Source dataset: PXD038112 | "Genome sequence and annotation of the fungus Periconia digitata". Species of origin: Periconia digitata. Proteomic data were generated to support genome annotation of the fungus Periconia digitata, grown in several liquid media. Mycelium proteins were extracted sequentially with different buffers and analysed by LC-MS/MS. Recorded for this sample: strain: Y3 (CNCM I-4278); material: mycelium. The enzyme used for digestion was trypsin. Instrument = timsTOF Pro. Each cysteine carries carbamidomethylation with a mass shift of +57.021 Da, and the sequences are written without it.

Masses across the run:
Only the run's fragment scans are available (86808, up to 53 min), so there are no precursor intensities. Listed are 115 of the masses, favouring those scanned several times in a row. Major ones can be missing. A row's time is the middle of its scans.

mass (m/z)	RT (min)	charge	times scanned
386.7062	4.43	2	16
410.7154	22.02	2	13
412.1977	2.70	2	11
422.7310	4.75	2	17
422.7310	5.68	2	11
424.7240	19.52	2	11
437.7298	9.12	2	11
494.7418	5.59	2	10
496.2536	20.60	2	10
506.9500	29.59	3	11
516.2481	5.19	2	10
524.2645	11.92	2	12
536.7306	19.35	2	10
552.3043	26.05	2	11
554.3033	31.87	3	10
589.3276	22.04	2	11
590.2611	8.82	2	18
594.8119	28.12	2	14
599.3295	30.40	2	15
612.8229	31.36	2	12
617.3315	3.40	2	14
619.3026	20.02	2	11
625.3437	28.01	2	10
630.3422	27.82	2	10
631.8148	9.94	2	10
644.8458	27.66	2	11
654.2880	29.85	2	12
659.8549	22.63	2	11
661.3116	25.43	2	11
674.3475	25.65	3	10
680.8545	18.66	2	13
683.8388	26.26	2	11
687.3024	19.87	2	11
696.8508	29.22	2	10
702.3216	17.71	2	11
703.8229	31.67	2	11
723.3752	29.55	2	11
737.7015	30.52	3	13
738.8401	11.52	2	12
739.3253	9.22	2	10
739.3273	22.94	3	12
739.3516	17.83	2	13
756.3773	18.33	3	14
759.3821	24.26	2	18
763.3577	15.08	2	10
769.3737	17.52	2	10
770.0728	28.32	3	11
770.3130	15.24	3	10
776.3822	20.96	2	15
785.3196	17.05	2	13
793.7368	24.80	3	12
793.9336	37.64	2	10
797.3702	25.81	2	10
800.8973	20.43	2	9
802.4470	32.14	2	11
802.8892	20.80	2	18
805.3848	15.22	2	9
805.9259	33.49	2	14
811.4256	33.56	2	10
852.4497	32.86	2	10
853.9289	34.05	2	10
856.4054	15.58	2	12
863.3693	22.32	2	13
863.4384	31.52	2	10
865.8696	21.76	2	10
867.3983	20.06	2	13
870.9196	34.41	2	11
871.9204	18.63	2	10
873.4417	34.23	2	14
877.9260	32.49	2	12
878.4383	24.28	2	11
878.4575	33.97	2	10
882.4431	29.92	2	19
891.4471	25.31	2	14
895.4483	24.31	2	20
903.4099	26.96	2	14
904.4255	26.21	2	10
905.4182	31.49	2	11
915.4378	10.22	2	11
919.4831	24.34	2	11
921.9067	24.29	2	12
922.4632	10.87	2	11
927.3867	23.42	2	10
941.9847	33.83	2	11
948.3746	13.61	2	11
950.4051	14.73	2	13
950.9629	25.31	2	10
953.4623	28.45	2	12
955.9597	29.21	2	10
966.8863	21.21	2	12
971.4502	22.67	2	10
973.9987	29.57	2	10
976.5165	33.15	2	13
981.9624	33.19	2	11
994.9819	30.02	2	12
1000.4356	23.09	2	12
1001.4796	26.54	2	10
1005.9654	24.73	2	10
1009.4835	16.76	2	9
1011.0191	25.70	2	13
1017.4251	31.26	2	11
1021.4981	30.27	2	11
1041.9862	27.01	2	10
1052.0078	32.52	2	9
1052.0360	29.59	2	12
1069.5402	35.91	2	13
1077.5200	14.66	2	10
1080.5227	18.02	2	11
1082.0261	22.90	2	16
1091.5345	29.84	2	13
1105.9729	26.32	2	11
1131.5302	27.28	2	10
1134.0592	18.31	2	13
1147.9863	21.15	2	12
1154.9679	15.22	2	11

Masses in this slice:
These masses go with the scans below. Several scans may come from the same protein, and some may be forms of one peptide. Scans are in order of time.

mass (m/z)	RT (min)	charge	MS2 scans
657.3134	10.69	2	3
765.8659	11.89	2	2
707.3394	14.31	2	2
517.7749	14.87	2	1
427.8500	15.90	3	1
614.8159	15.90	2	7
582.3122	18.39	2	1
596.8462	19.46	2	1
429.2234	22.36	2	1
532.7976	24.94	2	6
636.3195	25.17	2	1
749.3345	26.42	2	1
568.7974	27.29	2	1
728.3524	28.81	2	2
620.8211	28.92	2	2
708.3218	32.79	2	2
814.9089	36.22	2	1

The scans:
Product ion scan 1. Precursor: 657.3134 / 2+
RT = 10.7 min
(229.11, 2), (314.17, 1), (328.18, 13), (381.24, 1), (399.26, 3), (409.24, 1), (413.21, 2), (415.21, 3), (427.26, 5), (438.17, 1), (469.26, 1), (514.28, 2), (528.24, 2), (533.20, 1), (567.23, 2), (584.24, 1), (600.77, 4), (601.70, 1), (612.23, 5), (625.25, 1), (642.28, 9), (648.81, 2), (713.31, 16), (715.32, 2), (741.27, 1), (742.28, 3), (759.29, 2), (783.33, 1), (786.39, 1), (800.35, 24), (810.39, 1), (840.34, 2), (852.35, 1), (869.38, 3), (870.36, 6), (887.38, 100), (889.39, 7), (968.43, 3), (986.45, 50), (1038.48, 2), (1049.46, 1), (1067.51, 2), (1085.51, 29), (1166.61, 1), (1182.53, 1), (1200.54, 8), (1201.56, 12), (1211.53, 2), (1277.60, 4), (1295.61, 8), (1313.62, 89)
Interpreted peaks: b2 = 229.11, internal-DVV = 314.17, b3 = 328.18, a4 = 399.26, b4-H2O = 409.24, y3 = 413.21, b4 = 427.26, internal-ANDH = 438.17, b5 = 514.28, y4 = 528.24, y11^2 = 600.77, y5-NH3 = 625.25, y5 = 642.28, y6 = 713.31, y7-NH3 = 783.33, b8 = 786.39, y7 = 800.35, y8-H2O = 869.38, y8-NH3 = 870.36, y8 = 887.38, y9-H2O = 968.43, y9 = 986.45, b10 = 1038.48, y10-H2O = 1067.51, y10 = 1085.51, y11-H2O = 1182.53, y11 = 1200.54, parent = 1313.62
Hits:
#1 IDVVSSANDHEK (secure, 99%)
Source protein: Malate dehydrogenase (PDIGIT_LOCUS6296, A0A9W4XIV3)

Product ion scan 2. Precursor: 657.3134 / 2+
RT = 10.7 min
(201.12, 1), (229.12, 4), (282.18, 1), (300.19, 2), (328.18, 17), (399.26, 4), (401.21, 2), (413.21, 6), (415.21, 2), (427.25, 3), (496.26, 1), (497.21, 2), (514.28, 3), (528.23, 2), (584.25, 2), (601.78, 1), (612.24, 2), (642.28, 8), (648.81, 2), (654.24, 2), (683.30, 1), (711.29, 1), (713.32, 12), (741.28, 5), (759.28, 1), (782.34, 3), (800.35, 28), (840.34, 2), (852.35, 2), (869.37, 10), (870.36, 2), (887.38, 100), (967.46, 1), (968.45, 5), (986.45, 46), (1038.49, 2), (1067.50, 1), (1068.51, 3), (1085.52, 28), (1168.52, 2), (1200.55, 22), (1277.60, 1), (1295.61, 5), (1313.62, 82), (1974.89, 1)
The same precursor as scan 1 and at about the same time. Recurring here: scan 1's y4, y5, y6, y7, y8, y9, y10 and y11.
Interpreted peaks: a2 = 201.12, b2 = 229.12, a3 = 300.19, b3 = 328.18, a4 = 399.26, y3 = 413.21, b4 = 427.25, b5 = 514.28, y4 = 528.23, b11^2 = 584.25, y5 = 642.28, parent-NH3^2 = 648.81, y6 = 713.32, y7-H2O = 782.34, y7 = 800.35, y8-H2O = 869.37, y8-NH3 = 870.36, y8 = 887.38, y9-H2O = 968.45, y9 = 986.45, b10 = 1038.49, y10-H2O = 1067.50, y10 = 1085.52, y11 = 1200.55, parent = 1313.62
Hits:
#1 IDVVSSANDHEK (secure, 99%)
Source protein: Malate dehydrogenase (PDIGIT_LOCUS6296, A0A9W4XIV3)

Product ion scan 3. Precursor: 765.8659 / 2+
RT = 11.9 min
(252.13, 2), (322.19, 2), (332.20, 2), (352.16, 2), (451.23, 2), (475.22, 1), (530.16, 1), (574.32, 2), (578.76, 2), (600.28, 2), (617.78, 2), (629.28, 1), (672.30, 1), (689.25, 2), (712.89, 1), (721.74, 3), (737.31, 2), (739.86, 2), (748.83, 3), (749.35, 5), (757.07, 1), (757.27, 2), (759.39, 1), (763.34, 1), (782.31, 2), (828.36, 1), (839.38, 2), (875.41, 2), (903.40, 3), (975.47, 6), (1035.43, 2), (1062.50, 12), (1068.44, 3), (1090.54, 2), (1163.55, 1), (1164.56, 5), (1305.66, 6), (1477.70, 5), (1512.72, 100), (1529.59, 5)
Interpreted peaks: b5-H2O = 451.23, y5 = 574.32, y12^2 = 617.78, y7 = 759.39, y9 = 975.47, y10 = 1062.50, b11-H2O = 1068.44, y11 = 1163.55
Hits:
#1 QPAATSTDANELANK (probable, 90%)
Source protein: Macro domain-containing protein (PDIGIT_LOCUS190, A0A9W4U0H0)

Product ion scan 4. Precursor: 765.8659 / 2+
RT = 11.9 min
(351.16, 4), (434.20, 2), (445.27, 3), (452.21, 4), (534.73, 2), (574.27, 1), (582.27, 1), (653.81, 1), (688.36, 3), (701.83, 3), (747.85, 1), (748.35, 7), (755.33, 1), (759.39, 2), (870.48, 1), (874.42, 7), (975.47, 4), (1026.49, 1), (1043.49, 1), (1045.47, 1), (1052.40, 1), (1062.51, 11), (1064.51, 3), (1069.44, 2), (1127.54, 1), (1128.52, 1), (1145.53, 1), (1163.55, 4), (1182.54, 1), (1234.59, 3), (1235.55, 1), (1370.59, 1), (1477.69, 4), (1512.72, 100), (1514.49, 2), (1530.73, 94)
The same precursor as scan 3 and at about the same time. The peaks in common include that scan's y7, y9, y10 and y11.
Interpreted peaks: b4-NH3 = 351.16, y4 = 445.27, b5-NH3 = 452.21, y11^2 = 582.27, y6 = 688.36, y14^2 = 701.83, b8-NH3 = 755.33, y7 = 759.39, y8 = 874.42, y9 = 975.47, y10-NH3 = 1045.47, y10 = 1062.51, b11-NH3 = 1069.44, y11-H2O = 1145.53, y11 = 1163.55, b12-NH3 = 1182.54, y12 = 1234.59, parent = 1530.73
Hits:
#1 QPAATSTDANELANK (secure, 99%)
Source protein: Macro domain-containing protein (PDIGIT_LOCUS190, A0A9W4U0H0)

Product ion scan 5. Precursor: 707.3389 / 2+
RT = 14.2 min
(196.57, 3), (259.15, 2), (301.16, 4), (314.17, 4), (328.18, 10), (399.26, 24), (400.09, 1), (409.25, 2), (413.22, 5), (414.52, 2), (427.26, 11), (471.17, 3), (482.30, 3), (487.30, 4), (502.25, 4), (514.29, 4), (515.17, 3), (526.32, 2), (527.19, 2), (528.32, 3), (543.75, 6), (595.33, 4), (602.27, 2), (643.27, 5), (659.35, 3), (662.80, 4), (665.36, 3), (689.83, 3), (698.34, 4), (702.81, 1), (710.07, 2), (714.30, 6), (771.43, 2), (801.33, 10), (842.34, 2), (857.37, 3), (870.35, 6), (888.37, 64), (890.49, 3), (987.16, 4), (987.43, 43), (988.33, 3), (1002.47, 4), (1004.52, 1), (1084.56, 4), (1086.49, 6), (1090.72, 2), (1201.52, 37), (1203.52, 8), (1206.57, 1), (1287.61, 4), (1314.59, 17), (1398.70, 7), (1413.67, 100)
Interpreted peaks: b3 = 328.18, a4 = 399.26, b4-H2O = 409.25, b4 = 427.26, b5 = 526.32, y10^2 = 543.75, b6-H2O = 595.33, y5 = 643.27, parent-H2O^2 = 698.34, y6 = 714.30, b8 = 771.43, y7 = 801.33, y8-H2O = 870.35, y8 = 888.37, y9 = 987.43, y10 = 1086.49, y11 = 1201.52, y12 = 1314.59, parent = 1413.67
Hits:
#1 VIDVVSSAN[Deamidated]DHEK (favoured, 80%)
#2 other (outside chance, 20%)
Source protein: Malate dehydrogenase (PDIGIT_LOCUS6296, A0A9W4XIV3), if the peptide is right

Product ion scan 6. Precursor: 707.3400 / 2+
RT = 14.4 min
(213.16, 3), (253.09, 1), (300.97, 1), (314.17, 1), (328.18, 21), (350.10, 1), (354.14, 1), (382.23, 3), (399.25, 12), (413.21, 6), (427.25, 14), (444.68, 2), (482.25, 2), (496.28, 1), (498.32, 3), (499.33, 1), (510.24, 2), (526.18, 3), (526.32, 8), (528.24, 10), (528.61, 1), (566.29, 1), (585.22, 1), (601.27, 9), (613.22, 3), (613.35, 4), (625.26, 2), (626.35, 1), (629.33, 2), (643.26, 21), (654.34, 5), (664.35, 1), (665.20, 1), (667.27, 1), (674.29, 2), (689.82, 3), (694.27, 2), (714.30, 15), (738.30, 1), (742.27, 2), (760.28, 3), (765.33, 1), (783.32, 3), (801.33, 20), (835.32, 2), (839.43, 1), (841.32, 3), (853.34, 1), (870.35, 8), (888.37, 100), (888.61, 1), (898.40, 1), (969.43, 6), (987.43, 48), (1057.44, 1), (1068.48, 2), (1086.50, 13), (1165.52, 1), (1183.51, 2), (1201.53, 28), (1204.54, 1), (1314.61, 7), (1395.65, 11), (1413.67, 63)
Relative to scan 1, this peptide measures about 100.05 Da heavier. Shared peaks include that scan's y3 and y4. Moved by the same mass: that scan's y8 to 987.43 (y9 here), y9 to 1086.50 (y10 here).
Interpreted peaks: b2 = 213.16, internal-DH = 253.09, internal-DVV = 314.17, b3 = 328.18, y3 = 413.21, b4 = 427.25, y8^2 = 444.68, b5 = 526.32, y4 = 528.24, y11^2 = 601.27, b6 = 613.35, y5-H2O = 625.26, y5 = 643.26, y6 = 714.30, y7-H2O = 783.32, y7 = 801.33, y8-H2O = 870.35, y8 = 888.37, y9-H2O = 969.43, y9 = 987.43, y10-H2O = 1068.48, y10 = 1086.50, y11-H2O = 1183.51, y11 = 1201.53, y12 = 1314.61
Hits:
#1 VIDVVSSAN[Deamidated]DHEK (secure, 99%)
Source protein: Malate dehydrogenase (PDIGIT_LOCUS6296, A0A9W4XIV3)

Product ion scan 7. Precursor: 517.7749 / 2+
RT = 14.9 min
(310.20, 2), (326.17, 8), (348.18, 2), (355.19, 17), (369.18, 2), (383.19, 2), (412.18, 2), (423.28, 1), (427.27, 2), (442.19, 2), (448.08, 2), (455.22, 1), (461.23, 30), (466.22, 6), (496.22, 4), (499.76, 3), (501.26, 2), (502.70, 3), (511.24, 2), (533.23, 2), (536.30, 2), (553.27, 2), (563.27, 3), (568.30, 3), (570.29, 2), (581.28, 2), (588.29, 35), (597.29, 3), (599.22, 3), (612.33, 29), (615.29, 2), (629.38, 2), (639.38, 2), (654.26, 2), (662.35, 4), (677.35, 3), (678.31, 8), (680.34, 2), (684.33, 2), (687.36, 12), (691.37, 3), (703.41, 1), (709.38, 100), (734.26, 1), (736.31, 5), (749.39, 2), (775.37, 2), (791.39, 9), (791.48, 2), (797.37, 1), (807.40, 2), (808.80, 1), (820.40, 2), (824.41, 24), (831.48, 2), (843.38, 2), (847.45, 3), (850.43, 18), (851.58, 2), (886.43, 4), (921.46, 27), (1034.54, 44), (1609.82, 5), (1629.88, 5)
Interpreted peaks: b3 = 326.17, y7^2 = 355.19, y9^2 = 461.23, internal-PPAAE = 466.22, internal-PPAAEP = 563.27, y6 = 612.33, b7 = 662.35, y7-H2O = 691.37, y7 = 709.38, b8 = 791.39, y8 = 824.41, y9 = 921.46, parent = 1034.54
Hits:
#1 LPDPPAAEPK (secure, 99%)
Source protein: Macro domain-containing protein (PDIGIT_LOCUS190, A0A9W4U0H0)

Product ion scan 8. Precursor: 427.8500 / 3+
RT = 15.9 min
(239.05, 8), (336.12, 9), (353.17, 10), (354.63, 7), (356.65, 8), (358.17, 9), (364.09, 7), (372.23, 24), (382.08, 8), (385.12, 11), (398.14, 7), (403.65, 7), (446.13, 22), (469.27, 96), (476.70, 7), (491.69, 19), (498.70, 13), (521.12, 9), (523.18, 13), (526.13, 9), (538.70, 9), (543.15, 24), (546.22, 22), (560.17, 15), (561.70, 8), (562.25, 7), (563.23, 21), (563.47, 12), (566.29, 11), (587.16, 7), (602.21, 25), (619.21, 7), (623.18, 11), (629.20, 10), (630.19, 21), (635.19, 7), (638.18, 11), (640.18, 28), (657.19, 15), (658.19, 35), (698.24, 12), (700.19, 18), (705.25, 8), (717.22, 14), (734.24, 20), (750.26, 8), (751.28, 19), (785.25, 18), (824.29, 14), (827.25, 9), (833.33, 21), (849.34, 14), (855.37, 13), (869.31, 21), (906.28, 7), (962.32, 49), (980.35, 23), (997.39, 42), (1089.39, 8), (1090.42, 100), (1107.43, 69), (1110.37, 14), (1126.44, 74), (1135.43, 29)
Interpreted peaks: none made
Hits: none found

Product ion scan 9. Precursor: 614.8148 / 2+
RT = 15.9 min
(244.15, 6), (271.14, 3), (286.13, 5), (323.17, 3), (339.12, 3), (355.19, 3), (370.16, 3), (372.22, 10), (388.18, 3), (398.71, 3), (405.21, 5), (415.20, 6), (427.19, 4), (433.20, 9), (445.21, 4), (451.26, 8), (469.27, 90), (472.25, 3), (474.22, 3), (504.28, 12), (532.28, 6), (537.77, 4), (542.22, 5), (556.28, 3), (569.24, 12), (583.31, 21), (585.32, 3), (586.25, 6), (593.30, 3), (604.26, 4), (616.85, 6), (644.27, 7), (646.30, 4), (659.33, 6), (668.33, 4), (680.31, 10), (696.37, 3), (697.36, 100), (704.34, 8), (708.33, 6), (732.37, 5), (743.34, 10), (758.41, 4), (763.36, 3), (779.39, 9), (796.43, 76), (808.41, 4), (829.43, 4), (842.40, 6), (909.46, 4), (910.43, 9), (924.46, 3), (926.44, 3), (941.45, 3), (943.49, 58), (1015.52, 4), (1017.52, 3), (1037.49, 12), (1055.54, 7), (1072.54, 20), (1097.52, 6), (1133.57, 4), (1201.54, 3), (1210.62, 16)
Interpreted peaks: b3 = 286.13, internal-PPQ = 323.17, y3-NH3 = 355.19, y3 = 372.22, y7^2 = 398.71, a4 = 405.21, b4-H2O = 415.20, b4 = 433.20, y4-H2O = 451.26, y4 = 469.27, y8^2 = 472.25, a5 = 504.28, b5 = 532.28, y5 = 583.31, y6 = 697.36, b7-NH3 = 743.34, y7-NH3 = 779.39, y7 = 796.43, y8 = 943.49, y9 = 1072.54
Hits:
#1 GVEFVNNPPQK (secure, 99%)
Source protein: Malate dehydrogenase (PDIGIT_LOCUS6296, A0A9W4XIV3)

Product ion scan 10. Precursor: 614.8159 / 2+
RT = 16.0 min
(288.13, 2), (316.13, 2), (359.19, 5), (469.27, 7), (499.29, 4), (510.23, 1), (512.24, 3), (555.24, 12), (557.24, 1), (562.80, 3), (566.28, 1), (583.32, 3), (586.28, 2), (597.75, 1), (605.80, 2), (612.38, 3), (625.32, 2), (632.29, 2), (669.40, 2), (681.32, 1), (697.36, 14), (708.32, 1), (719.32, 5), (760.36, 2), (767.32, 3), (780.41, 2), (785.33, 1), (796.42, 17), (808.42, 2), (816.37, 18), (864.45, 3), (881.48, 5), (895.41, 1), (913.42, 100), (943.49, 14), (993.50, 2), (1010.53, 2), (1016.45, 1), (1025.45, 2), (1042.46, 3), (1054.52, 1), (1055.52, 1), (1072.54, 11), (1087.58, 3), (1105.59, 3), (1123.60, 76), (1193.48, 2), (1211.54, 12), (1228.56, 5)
Same precursor as scan 9 and at about the same time. Recurring here: that scan's y4, y5, y6, y7, y8 and y9.
Interpreted peaks: y4 = 469.27, y5-NH3 = 566.28, y5 = 583.32, y6 = 697.36, b7 = 760.36, y7 = 796.42, y8 = 943.49, y9-H2O = 1054.52, y9-NH3 = 1055.52, y9 = 1072.54
Hits:
#1 GVEFVNNPPQK (secure, 99%)
Source protein: Malate dehydrogenase (PDIGIT_LOCUS6296, A0A9W4XIV3)

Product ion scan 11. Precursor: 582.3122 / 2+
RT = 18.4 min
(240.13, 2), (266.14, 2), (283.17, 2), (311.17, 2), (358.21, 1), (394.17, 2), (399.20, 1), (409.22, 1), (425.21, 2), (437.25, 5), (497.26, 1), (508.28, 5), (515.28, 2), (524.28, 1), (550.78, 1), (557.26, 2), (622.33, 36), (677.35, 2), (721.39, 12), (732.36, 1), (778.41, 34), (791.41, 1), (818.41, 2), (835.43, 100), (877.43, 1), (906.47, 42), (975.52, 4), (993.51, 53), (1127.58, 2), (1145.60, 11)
Interpreted peaks: b3-H2O = 240.13, b4-H2O = 311.17, b6-H2O = 425.21, y3 = 437.25, y10^2 = 497.26, y4 = 508.28, b7-H2O = 524.28, y5 = 622.33, y6 = 721.39, y7 = 778.41, y8-NH3 = 818.41, y8 = 835.43, y9 = 906.47, y10 = 993.51
Hits:
#1 GLSAGGVNAVYR (secure, 99%)
Source protein: Malate dehydrogenase (PDIGIT_LOCUS148, A0A9W4U1H9)

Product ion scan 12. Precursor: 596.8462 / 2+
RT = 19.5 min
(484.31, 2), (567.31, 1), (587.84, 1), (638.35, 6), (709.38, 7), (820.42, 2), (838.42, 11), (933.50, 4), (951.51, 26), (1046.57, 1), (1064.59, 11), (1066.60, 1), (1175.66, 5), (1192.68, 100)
Interpreted peaks: b4 = 484.31, y5 = 567.31, parent-H2O^2 = 587.84, y6 = 638.35, y7 = 709.38, y8-H2O = 820.42, y8 = 838.42, b9 = 933.50, y9 = 951.51, y10 = 1064.59, parent = 1192.68
Hits:
#1 KLLEAAYSGLK (secure, 99%)
Source protein: Malate dehydrogenase (PDIGIT_LOCUS6296, A0A9W4XIV3)

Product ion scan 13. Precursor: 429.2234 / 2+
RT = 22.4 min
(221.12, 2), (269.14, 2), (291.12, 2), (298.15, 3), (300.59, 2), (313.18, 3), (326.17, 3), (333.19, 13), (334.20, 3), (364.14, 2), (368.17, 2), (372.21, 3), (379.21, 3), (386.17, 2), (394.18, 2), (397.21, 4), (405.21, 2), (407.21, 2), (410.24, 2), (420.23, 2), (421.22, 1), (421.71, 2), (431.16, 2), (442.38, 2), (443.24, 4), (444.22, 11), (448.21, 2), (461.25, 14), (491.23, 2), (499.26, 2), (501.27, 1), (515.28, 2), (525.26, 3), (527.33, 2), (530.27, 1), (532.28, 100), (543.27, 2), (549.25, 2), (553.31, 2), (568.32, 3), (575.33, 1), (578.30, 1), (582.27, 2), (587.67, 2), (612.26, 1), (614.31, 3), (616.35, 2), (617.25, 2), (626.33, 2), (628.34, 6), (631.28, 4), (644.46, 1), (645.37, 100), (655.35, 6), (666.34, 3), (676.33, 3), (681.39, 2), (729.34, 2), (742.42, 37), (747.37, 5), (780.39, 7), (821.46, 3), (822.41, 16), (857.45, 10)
Interpreted peaks: internal-LAQ = 313.18, b3 = 326.17, y2 = 333.19, b4 = 397.21, internal-PLAQ = 410.24, parent-H2O^2 = 420.23, y3-H2O = 443.24, y3-NH3 = 444.22, y3 = 461.25, internal-LAQW = 499.26, b5 = 525.26, y4 = 532.28, y5-NH3 = 628.34, y5 = 645.37, y6 = 742.42, parent = 857.45
Hits:
#1 DPLAQWK (secure, 98%)
Source protein: Malate dehydrogenase (PDIGIT_LOCUS148, A0A9W4U1H9)

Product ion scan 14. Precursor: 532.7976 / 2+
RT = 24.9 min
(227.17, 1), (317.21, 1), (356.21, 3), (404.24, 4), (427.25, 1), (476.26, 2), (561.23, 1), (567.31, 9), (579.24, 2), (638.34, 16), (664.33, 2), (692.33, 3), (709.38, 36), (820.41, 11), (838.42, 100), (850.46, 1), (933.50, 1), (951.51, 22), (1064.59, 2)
Compared with scan 12, the neutral mass is about 128.10 Da lighter. Recurring here: scan 12's y5, y6, y7, y8 and y9. Shifted by that mass: scan 12's b4 to 356.21 (b3 here).
Interpreted peaks: b2 = 227.17, y3 = 317.21, b3 = 356.21, y4 = 404.24, b4 = 427.25, y9^2 = 476.26, y5 = 567.31, y6 = 638.34, y7 = 709.38, y8-H2O = 820.41, y8 = 838.42, y9-H2O = 933.50, y9 = 951.51, parent = 1064.59
Hits:
#1 LLEAAYSGLK (secure, 99%)
Source protein: Malate dehydrogenase (PDIGIT_LOCUS6296, A0A9W4XIV3)

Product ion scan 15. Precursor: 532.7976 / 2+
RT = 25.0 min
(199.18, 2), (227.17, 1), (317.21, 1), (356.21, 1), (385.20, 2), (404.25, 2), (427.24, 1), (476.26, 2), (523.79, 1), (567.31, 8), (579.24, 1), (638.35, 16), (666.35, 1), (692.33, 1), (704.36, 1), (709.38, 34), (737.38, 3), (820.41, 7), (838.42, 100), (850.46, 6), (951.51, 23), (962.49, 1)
The same precursor as scan 14 and at about the same time. Recurring here: that scan's y3, y4, y5, y6, y7, y8, y9 and y9^2.
Interpreted peaks: a2 = 199.18, b2 = 227.17, y3 = 317.21, b3 = 356.21, internal-LEAA = 385.20, y4 = 404.25, y9^2 = 476.26, parent-H2O^2 = 523.79, y5 = 567.31, y6 = 638.35, y7 = 709.38, y8-H2O = 820.41, y8 = 838.42, y9 = 951.51
Hits:
#1 LLEAAYSGLK (secure, 99%)
Source protein: Malate dehydrogenase (PDIGIT_LOCUS6296, A0A9W4XIV3)

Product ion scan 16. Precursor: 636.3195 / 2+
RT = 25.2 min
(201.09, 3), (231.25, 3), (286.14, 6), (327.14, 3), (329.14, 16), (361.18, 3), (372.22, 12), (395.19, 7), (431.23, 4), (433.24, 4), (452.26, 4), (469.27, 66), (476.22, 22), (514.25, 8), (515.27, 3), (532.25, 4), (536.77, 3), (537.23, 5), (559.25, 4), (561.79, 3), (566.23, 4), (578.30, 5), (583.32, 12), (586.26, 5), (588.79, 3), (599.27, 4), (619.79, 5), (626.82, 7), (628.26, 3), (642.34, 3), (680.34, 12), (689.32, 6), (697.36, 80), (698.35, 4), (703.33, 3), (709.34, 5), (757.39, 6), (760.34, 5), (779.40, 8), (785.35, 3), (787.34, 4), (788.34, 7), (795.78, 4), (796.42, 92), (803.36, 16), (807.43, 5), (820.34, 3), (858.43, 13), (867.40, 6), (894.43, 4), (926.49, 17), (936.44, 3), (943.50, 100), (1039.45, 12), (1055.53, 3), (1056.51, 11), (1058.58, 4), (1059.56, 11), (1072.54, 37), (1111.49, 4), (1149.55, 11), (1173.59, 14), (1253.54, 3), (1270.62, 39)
Compared with scan 10, the neutral mass is about 43.01 Da heavier. The peaks in common include that scan's y4, y5, y6, y7, y8 and y9. Shifted by that mass: that scan's b7 to 803.36.
Interpreted peaks: b3 = 329.14, y3 = 372.22, y4 = 469.27, b4 = 476.22, y9^2 = 536.77, y5 = 583.32, y6-NH3 = 680.34, b6 = 689.32, y6 = 697.36, y7-NH3 = 779.40, b7-H2O = 785.35, y7 = 796.42, b7 = 803.36, y8-NH3 = 926.49, y8 = 943.50, y9-NH3 = 1055.53, y9 = 1072.54
Hits:
#1 [Carbamyl]-GVEFVNNPPQK (probable, 85%)
#2 other (outside chance, 15%)
Source protein: Malate dehydrogenase (PDIGIT_LOCUS6296, A0A9W4XIV3)

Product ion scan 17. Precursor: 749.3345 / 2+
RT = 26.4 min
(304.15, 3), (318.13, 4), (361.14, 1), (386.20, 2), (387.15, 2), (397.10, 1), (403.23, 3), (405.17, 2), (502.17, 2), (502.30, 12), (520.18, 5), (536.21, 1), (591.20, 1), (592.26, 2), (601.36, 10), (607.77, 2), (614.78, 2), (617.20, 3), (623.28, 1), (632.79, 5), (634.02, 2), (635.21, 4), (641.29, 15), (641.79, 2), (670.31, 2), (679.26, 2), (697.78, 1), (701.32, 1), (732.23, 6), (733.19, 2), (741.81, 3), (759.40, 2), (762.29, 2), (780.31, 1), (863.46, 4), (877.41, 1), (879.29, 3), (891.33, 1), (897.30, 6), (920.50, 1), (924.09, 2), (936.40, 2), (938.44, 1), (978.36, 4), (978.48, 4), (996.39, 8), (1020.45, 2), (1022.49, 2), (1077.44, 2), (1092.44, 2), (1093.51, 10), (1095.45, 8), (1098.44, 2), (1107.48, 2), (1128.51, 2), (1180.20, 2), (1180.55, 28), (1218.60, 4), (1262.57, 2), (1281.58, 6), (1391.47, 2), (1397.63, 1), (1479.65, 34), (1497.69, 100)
Interpreted peaks: b3 = 318.13, y3-NH3 = 386.20, b4-H2O = 387.15, y3 = 403.23, b5-H2O = 502.17, y4 = 502.30, b5 = 520.18, y5 = 601.36, b6-H2O = 617.20, y11-NH3^2 = 632.79, b6 = 635.21, y11^2 = 641.29, b7-H2O = 732.23, y7 = 863.46, b8-H2O = 879.29, b8 = 897.30, b9-H2O = 978.36, y8 = 978.48, b9 = 996.39, b10-H2O = 1077.44, y9 = 1093.51, b10 = 1095.45, y10 = 1180.55, y11 = 1281.58
Hits:
#1 TDTSDDDFVVVER (secure, 99%)
Source protein: Macro domain-containing protein (PDIGIT_LOCUS190, A0A9W4U0H0)

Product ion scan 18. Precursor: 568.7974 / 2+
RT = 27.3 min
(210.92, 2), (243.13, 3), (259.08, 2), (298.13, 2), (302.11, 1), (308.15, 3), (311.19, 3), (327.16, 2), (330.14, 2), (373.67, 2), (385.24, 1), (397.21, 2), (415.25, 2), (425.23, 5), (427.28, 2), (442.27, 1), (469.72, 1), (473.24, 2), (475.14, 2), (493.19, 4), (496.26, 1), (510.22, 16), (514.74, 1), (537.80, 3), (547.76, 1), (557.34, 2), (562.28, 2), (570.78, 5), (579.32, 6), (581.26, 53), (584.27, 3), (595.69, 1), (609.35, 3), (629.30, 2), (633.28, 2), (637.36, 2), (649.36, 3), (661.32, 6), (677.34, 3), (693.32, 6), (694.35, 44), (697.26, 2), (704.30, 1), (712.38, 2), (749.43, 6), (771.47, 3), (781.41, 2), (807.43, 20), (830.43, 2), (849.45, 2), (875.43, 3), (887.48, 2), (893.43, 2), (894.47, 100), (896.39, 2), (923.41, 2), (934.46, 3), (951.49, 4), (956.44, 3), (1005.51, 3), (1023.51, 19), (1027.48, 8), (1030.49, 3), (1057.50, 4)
Interpreted peaks: b2 = 243.13, y3-NH3 = 330.14, internal-SLLA = 385.24, b4-H2O = 425.23, y4-NH3 = 493.19, y4 = 510.22, y5 = 581.26, b6-H2O = 609.35, y6-NH3 = 677.34, y6 = 694.35, y7 = 807.43, y8 = 894.47, y9-H2O = 1005.51, y9 = 1023.51
Hits:
#1 IESLLAYGDR (secure, 99%)
Source protein: CNH domain-containing protein (PDIGIT_LOCUS1049, A0A9W4U104)

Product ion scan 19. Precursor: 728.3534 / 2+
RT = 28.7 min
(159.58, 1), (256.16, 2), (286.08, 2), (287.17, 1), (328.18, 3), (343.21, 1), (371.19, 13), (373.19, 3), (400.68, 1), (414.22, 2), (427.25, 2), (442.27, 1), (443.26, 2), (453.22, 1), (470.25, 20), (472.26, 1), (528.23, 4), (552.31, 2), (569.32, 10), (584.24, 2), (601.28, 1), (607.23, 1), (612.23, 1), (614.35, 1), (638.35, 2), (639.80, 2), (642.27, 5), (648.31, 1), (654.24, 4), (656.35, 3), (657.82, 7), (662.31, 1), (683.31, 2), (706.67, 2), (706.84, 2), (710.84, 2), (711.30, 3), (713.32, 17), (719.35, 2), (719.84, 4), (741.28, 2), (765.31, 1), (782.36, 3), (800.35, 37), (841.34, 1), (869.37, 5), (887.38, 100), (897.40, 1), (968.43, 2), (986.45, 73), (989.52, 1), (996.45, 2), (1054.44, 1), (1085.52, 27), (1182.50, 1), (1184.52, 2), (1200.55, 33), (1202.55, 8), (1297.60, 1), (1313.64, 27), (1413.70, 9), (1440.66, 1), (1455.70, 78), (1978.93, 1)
Relative to scan 1, the neutral mass is about 142.08 Da heavier. Recurring here: scan 1's y4, y5, y6, y7, y8, y9, y10 and y11. Shifted by that mass: scan 1's b2 to 371.19 (b3 here), b3 to 470.25 (b4 here), b4 to 569.32 (b5 here), b5 to 656.35 (b6 here).
Interpreted peaks: internal-IDV = 328.18, b3 = 371.19, y7^2 = 400.68, b4 = 470.25, y4 = 528.23, b5 = 569.32, b6-H2O = 638.35, y5 = 642.27, y12-H2O^2 = 648.31, b6 = 656.35, y6 = 713.32, parent-H2O^2 = 719.35, parent-NH3^2 = 719.84, y7 = 800.35, y8-H2O = 869.37, y8 = 887.38, y9-H2O = 968.43, y9 = 986.45, y10 = 1085.52, y11 = 1200.55, y12 = 1313.64, parent = 1455.70
Hits:
#1 [Carbamyl]-VIDVVSSANDHEK (probable, 90%)
Source protein: Malate dehydrogenase (PDIGIT_LOCUS6296, A0A9W4XIV3)

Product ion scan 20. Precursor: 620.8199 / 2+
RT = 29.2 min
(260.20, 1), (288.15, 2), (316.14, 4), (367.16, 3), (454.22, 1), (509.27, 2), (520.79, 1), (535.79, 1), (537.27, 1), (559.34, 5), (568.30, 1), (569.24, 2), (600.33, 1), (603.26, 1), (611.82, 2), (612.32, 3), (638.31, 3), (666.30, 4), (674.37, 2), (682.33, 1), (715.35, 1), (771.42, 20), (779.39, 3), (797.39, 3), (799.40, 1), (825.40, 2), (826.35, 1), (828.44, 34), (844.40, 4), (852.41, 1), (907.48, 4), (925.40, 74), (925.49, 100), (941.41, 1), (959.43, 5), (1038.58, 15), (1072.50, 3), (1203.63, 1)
Interpreted peaks: y2 = 260.20, a3 = 288.15, internal-PGPDGL = 537.27, y5 = 559.34, y11-H2O^2 = 568.30, parent-H2O^2 = 611.82, parent-NH3^2 = 612.32, y6 = 674.37, y7 = 771.42, y8 = 828.44, b9 = 852.41, y9-H2O = 907.48, y9 = 925.49, y10 = 1038.58
Hits:
#1 SDLPGPDGLELK (secure, 99%)
Source protein: Malate dehydrogenase (PDIGIT_LOCUS148, A0A9W4U1H9)

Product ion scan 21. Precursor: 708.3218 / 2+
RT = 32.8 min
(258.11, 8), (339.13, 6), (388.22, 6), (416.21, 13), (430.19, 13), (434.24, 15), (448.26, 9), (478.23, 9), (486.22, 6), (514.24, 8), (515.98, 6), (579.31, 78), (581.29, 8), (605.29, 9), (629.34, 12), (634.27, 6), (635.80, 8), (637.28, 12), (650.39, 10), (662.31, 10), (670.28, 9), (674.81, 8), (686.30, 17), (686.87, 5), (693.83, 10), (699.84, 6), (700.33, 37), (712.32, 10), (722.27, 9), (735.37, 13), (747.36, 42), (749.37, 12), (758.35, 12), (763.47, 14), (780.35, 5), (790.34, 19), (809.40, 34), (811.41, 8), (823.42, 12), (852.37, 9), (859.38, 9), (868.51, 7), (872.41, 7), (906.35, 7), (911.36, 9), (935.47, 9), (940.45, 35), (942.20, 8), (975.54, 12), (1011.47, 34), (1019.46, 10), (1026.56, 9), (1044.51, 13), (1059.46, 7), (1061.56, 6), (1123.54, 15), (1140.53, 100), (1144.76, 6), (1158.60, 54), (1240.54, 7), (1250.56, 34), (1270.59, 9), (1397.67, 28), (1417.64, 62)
Interpreted peaks: y4-H2O = 416.21, y5 = 581.29, b6 = 722.27, y7 = 809.40, y8 = 940.45, y9 = 1011.47, y10 = 1140.53, y11-H2O = 1250.56
Hits:
#1 FQEAMDLFTDAK (secure, 99%)
Source protein: CNH domain-containing protein (PDIGIT_LOCUS1049, A0A9W4U104)

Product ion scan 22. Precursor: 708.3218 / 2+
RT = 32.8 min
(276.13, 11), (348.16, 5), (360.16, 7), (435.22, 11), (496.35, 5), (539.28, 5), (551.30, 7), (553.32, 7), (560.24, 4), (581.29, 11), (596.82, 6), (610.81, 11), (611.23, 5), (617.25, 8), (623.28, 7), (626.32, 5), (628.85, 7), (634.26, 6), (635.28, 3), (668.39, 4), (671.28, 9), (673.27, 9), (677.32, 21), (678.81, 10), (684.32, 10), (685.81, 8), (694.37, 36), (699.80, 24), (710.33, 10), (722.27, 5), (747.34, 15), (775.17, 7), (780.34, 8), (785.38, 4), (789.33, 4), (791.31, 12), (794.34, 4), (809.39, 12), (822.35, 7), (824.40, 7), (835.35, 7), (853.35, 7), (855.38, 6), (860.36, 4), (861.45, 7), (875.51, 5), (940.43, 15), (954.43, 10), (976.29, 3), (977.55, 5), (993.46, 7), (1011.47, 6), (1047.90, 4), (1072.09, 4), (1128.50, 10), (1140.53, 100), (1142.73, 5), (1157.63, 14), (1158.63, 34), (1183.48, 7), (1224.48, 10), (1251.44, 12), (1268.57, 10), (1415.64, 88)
Same precursor as scan 21 and at about the same time. Shared peaks include scan 21's b6, y5, y7, y8 and y9.
Interpreted peaks: b2 = 276.13, y5 = 581.29, y6 = 694.37, b6 = 722.27, y7 = 809.39, b7 = 835.35, y8 = 940.43, y9-H2O = 993.46, y9 = 1011.47, y11 = 1268.57, parent = 1415.64
Hits:
#1 FQEAMDLFTDAK (secure, 99%)
Source protein: CNH domain-containing protein (PDIGIT_LOCUS1049, A0A9W4U104)

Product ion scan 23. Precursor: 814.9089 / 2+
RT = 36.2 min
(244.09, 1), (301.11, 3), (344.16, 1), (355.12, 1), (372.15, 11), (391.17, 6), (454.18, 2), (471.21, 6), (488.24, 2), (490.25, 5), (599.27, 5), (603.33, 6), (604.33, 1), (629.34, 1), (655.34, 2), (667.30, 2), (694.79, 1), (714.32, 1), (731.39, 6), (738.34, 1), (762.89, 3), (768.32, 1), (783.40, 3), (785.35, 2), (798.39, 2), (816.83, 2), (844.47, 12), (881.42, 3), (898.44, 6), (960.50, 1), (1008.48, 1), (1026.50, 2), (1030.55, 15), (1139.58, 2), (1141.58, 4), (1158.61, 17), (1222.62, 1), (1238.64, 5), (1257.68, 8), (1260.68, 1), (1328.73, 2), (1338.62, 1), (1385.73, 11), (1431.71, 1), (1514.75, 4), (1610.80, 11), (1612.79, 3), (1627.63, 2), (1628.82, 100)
Interpreted peaks: b2 = 244.09, b3 = 301.11, a4 = 344.16, b4-NH3 = 355.12, b4 = 372.15, y3 = 391.17, b5-NH3 = 454.18, b5 = 471.21, y4 = 490.25, b6 = 599.27, y5 = 603.33, y10^2 = 629.34, y6 = 731.39, b7-NH3 = 768.32, b7 = 785.35, y7 = 844.47, b8-NH3 = 881.42, b8 = 898.44, b9-H2O = 1008.48, b9 = 1026.50, y8 = 1030.55, b10 = 1139.58, y9-NH3 = 1141.58, y9 = 1158.61, b11 = 1238.64, y10 = 1257.68, y11 = 1328.73, y12 = 1385.73, y13 = 1514.75, parent = 1628.82
Hits:
#1 NEGAVQWLQLVDEK (secure, 99%)
Source protein: Malate dehydrogenase (PDIGIT_LOCUS148, A0A9W4U1H9)

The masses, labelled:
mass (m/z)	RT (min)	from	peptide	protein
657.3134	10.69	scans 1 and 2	IDVVSSANDHEK	Malate dehydrogenase (A0A9W4XIV3)
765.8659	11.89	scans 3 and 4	QPAATSTDANELANK	Macro domain-containing protein (A0A9W4U0H0)
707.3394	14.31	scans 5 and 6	VIDVVSSAN[Deamidated]DHEK	Malate dehydrogenase (A0A9W4XIV3)
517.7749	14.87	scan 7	LPDPPAAEPK	Macro domain-containing protein (A0A9W4U0H0)
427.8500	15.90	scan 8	unlabelled	-
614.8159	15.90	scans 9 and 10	GVEFVNNPPQK	Malate dehydrogenase (A0A9W4XIV3)
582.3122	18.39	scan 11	GLSAGGVNAVYR	Malate dehydrogenase (A0A9W4U1H9)
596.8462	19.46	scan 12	KLLEAAYSGLK	Malate dehydrogenase (A0A9W4XIV3)
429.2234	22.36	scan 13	DPLAQWK	Malate dehydrogenase (A0A9W4U1H9)
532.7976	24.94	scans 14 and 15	LLEAAYSGLK	Malate dehydrogenase (A0A9W4XIV3)
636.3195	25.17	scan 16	[Carbamyl]-GVEFVNNPPQK	Malate dehydrogenase (A0A9W4XIV3)
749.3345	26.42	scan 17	TDTSDDDFVVVER	Macro domain-containing protein (A0A9W4U0H0)
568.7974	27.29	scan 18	IESLLAYGDR	CNH domain-containing protein (A0A9W4U104)
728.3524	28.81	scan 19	[Carbamyl]-VIDVVSSANDHEK	Malate dehydrogenase (A0A9W4XIV3)
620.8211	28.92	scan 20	SDLPGPDGLELK	Malate dehydrogenase (A0A9W4U1H9)
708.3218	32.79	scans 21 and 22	FQEAMDLFTDAK	CNH domain-containing protein (A0A9W4U104)
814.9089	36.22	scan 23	NEGAVQWLQLVDEK	Malate dehydrogenase (A0A9W4U1H9)

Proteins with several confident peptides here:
- Scans 1, 2, 6, 9, 10, 12, 14, 15, 16 and 19: 5 peptides of Malate dehydrogenase (PDIGIT_LOCUS6296, A0A9W4XIV3). These scans cover residues 291-314 and 320-330 of its 330 residues. Scan 5 may belong here too.
- Scans 3, 4, 7 and 17: 3 peptides of Macro domain-containing protein (PDIGIT_LOCUS190, A0A9W4U0H0). These scans cover residues 250-274 and 286-298 of its 311 residues.
- Scans 11, 13, 20 and 23: 4 peptides of Malate dehydrogenase (PDIGIT_LOCUS148, A0A9W4U1H9). These scans cover residues 39-50, 91-97 and 178-203 of its 237 residues.
- Scans 18, 21 and 22: 2 peptides of CNH domain-containing protein (PDIGIT_LOCUS1049, A0A9W4U104). These scans cover residues 21-30 and 422-433 of its 1074 residues.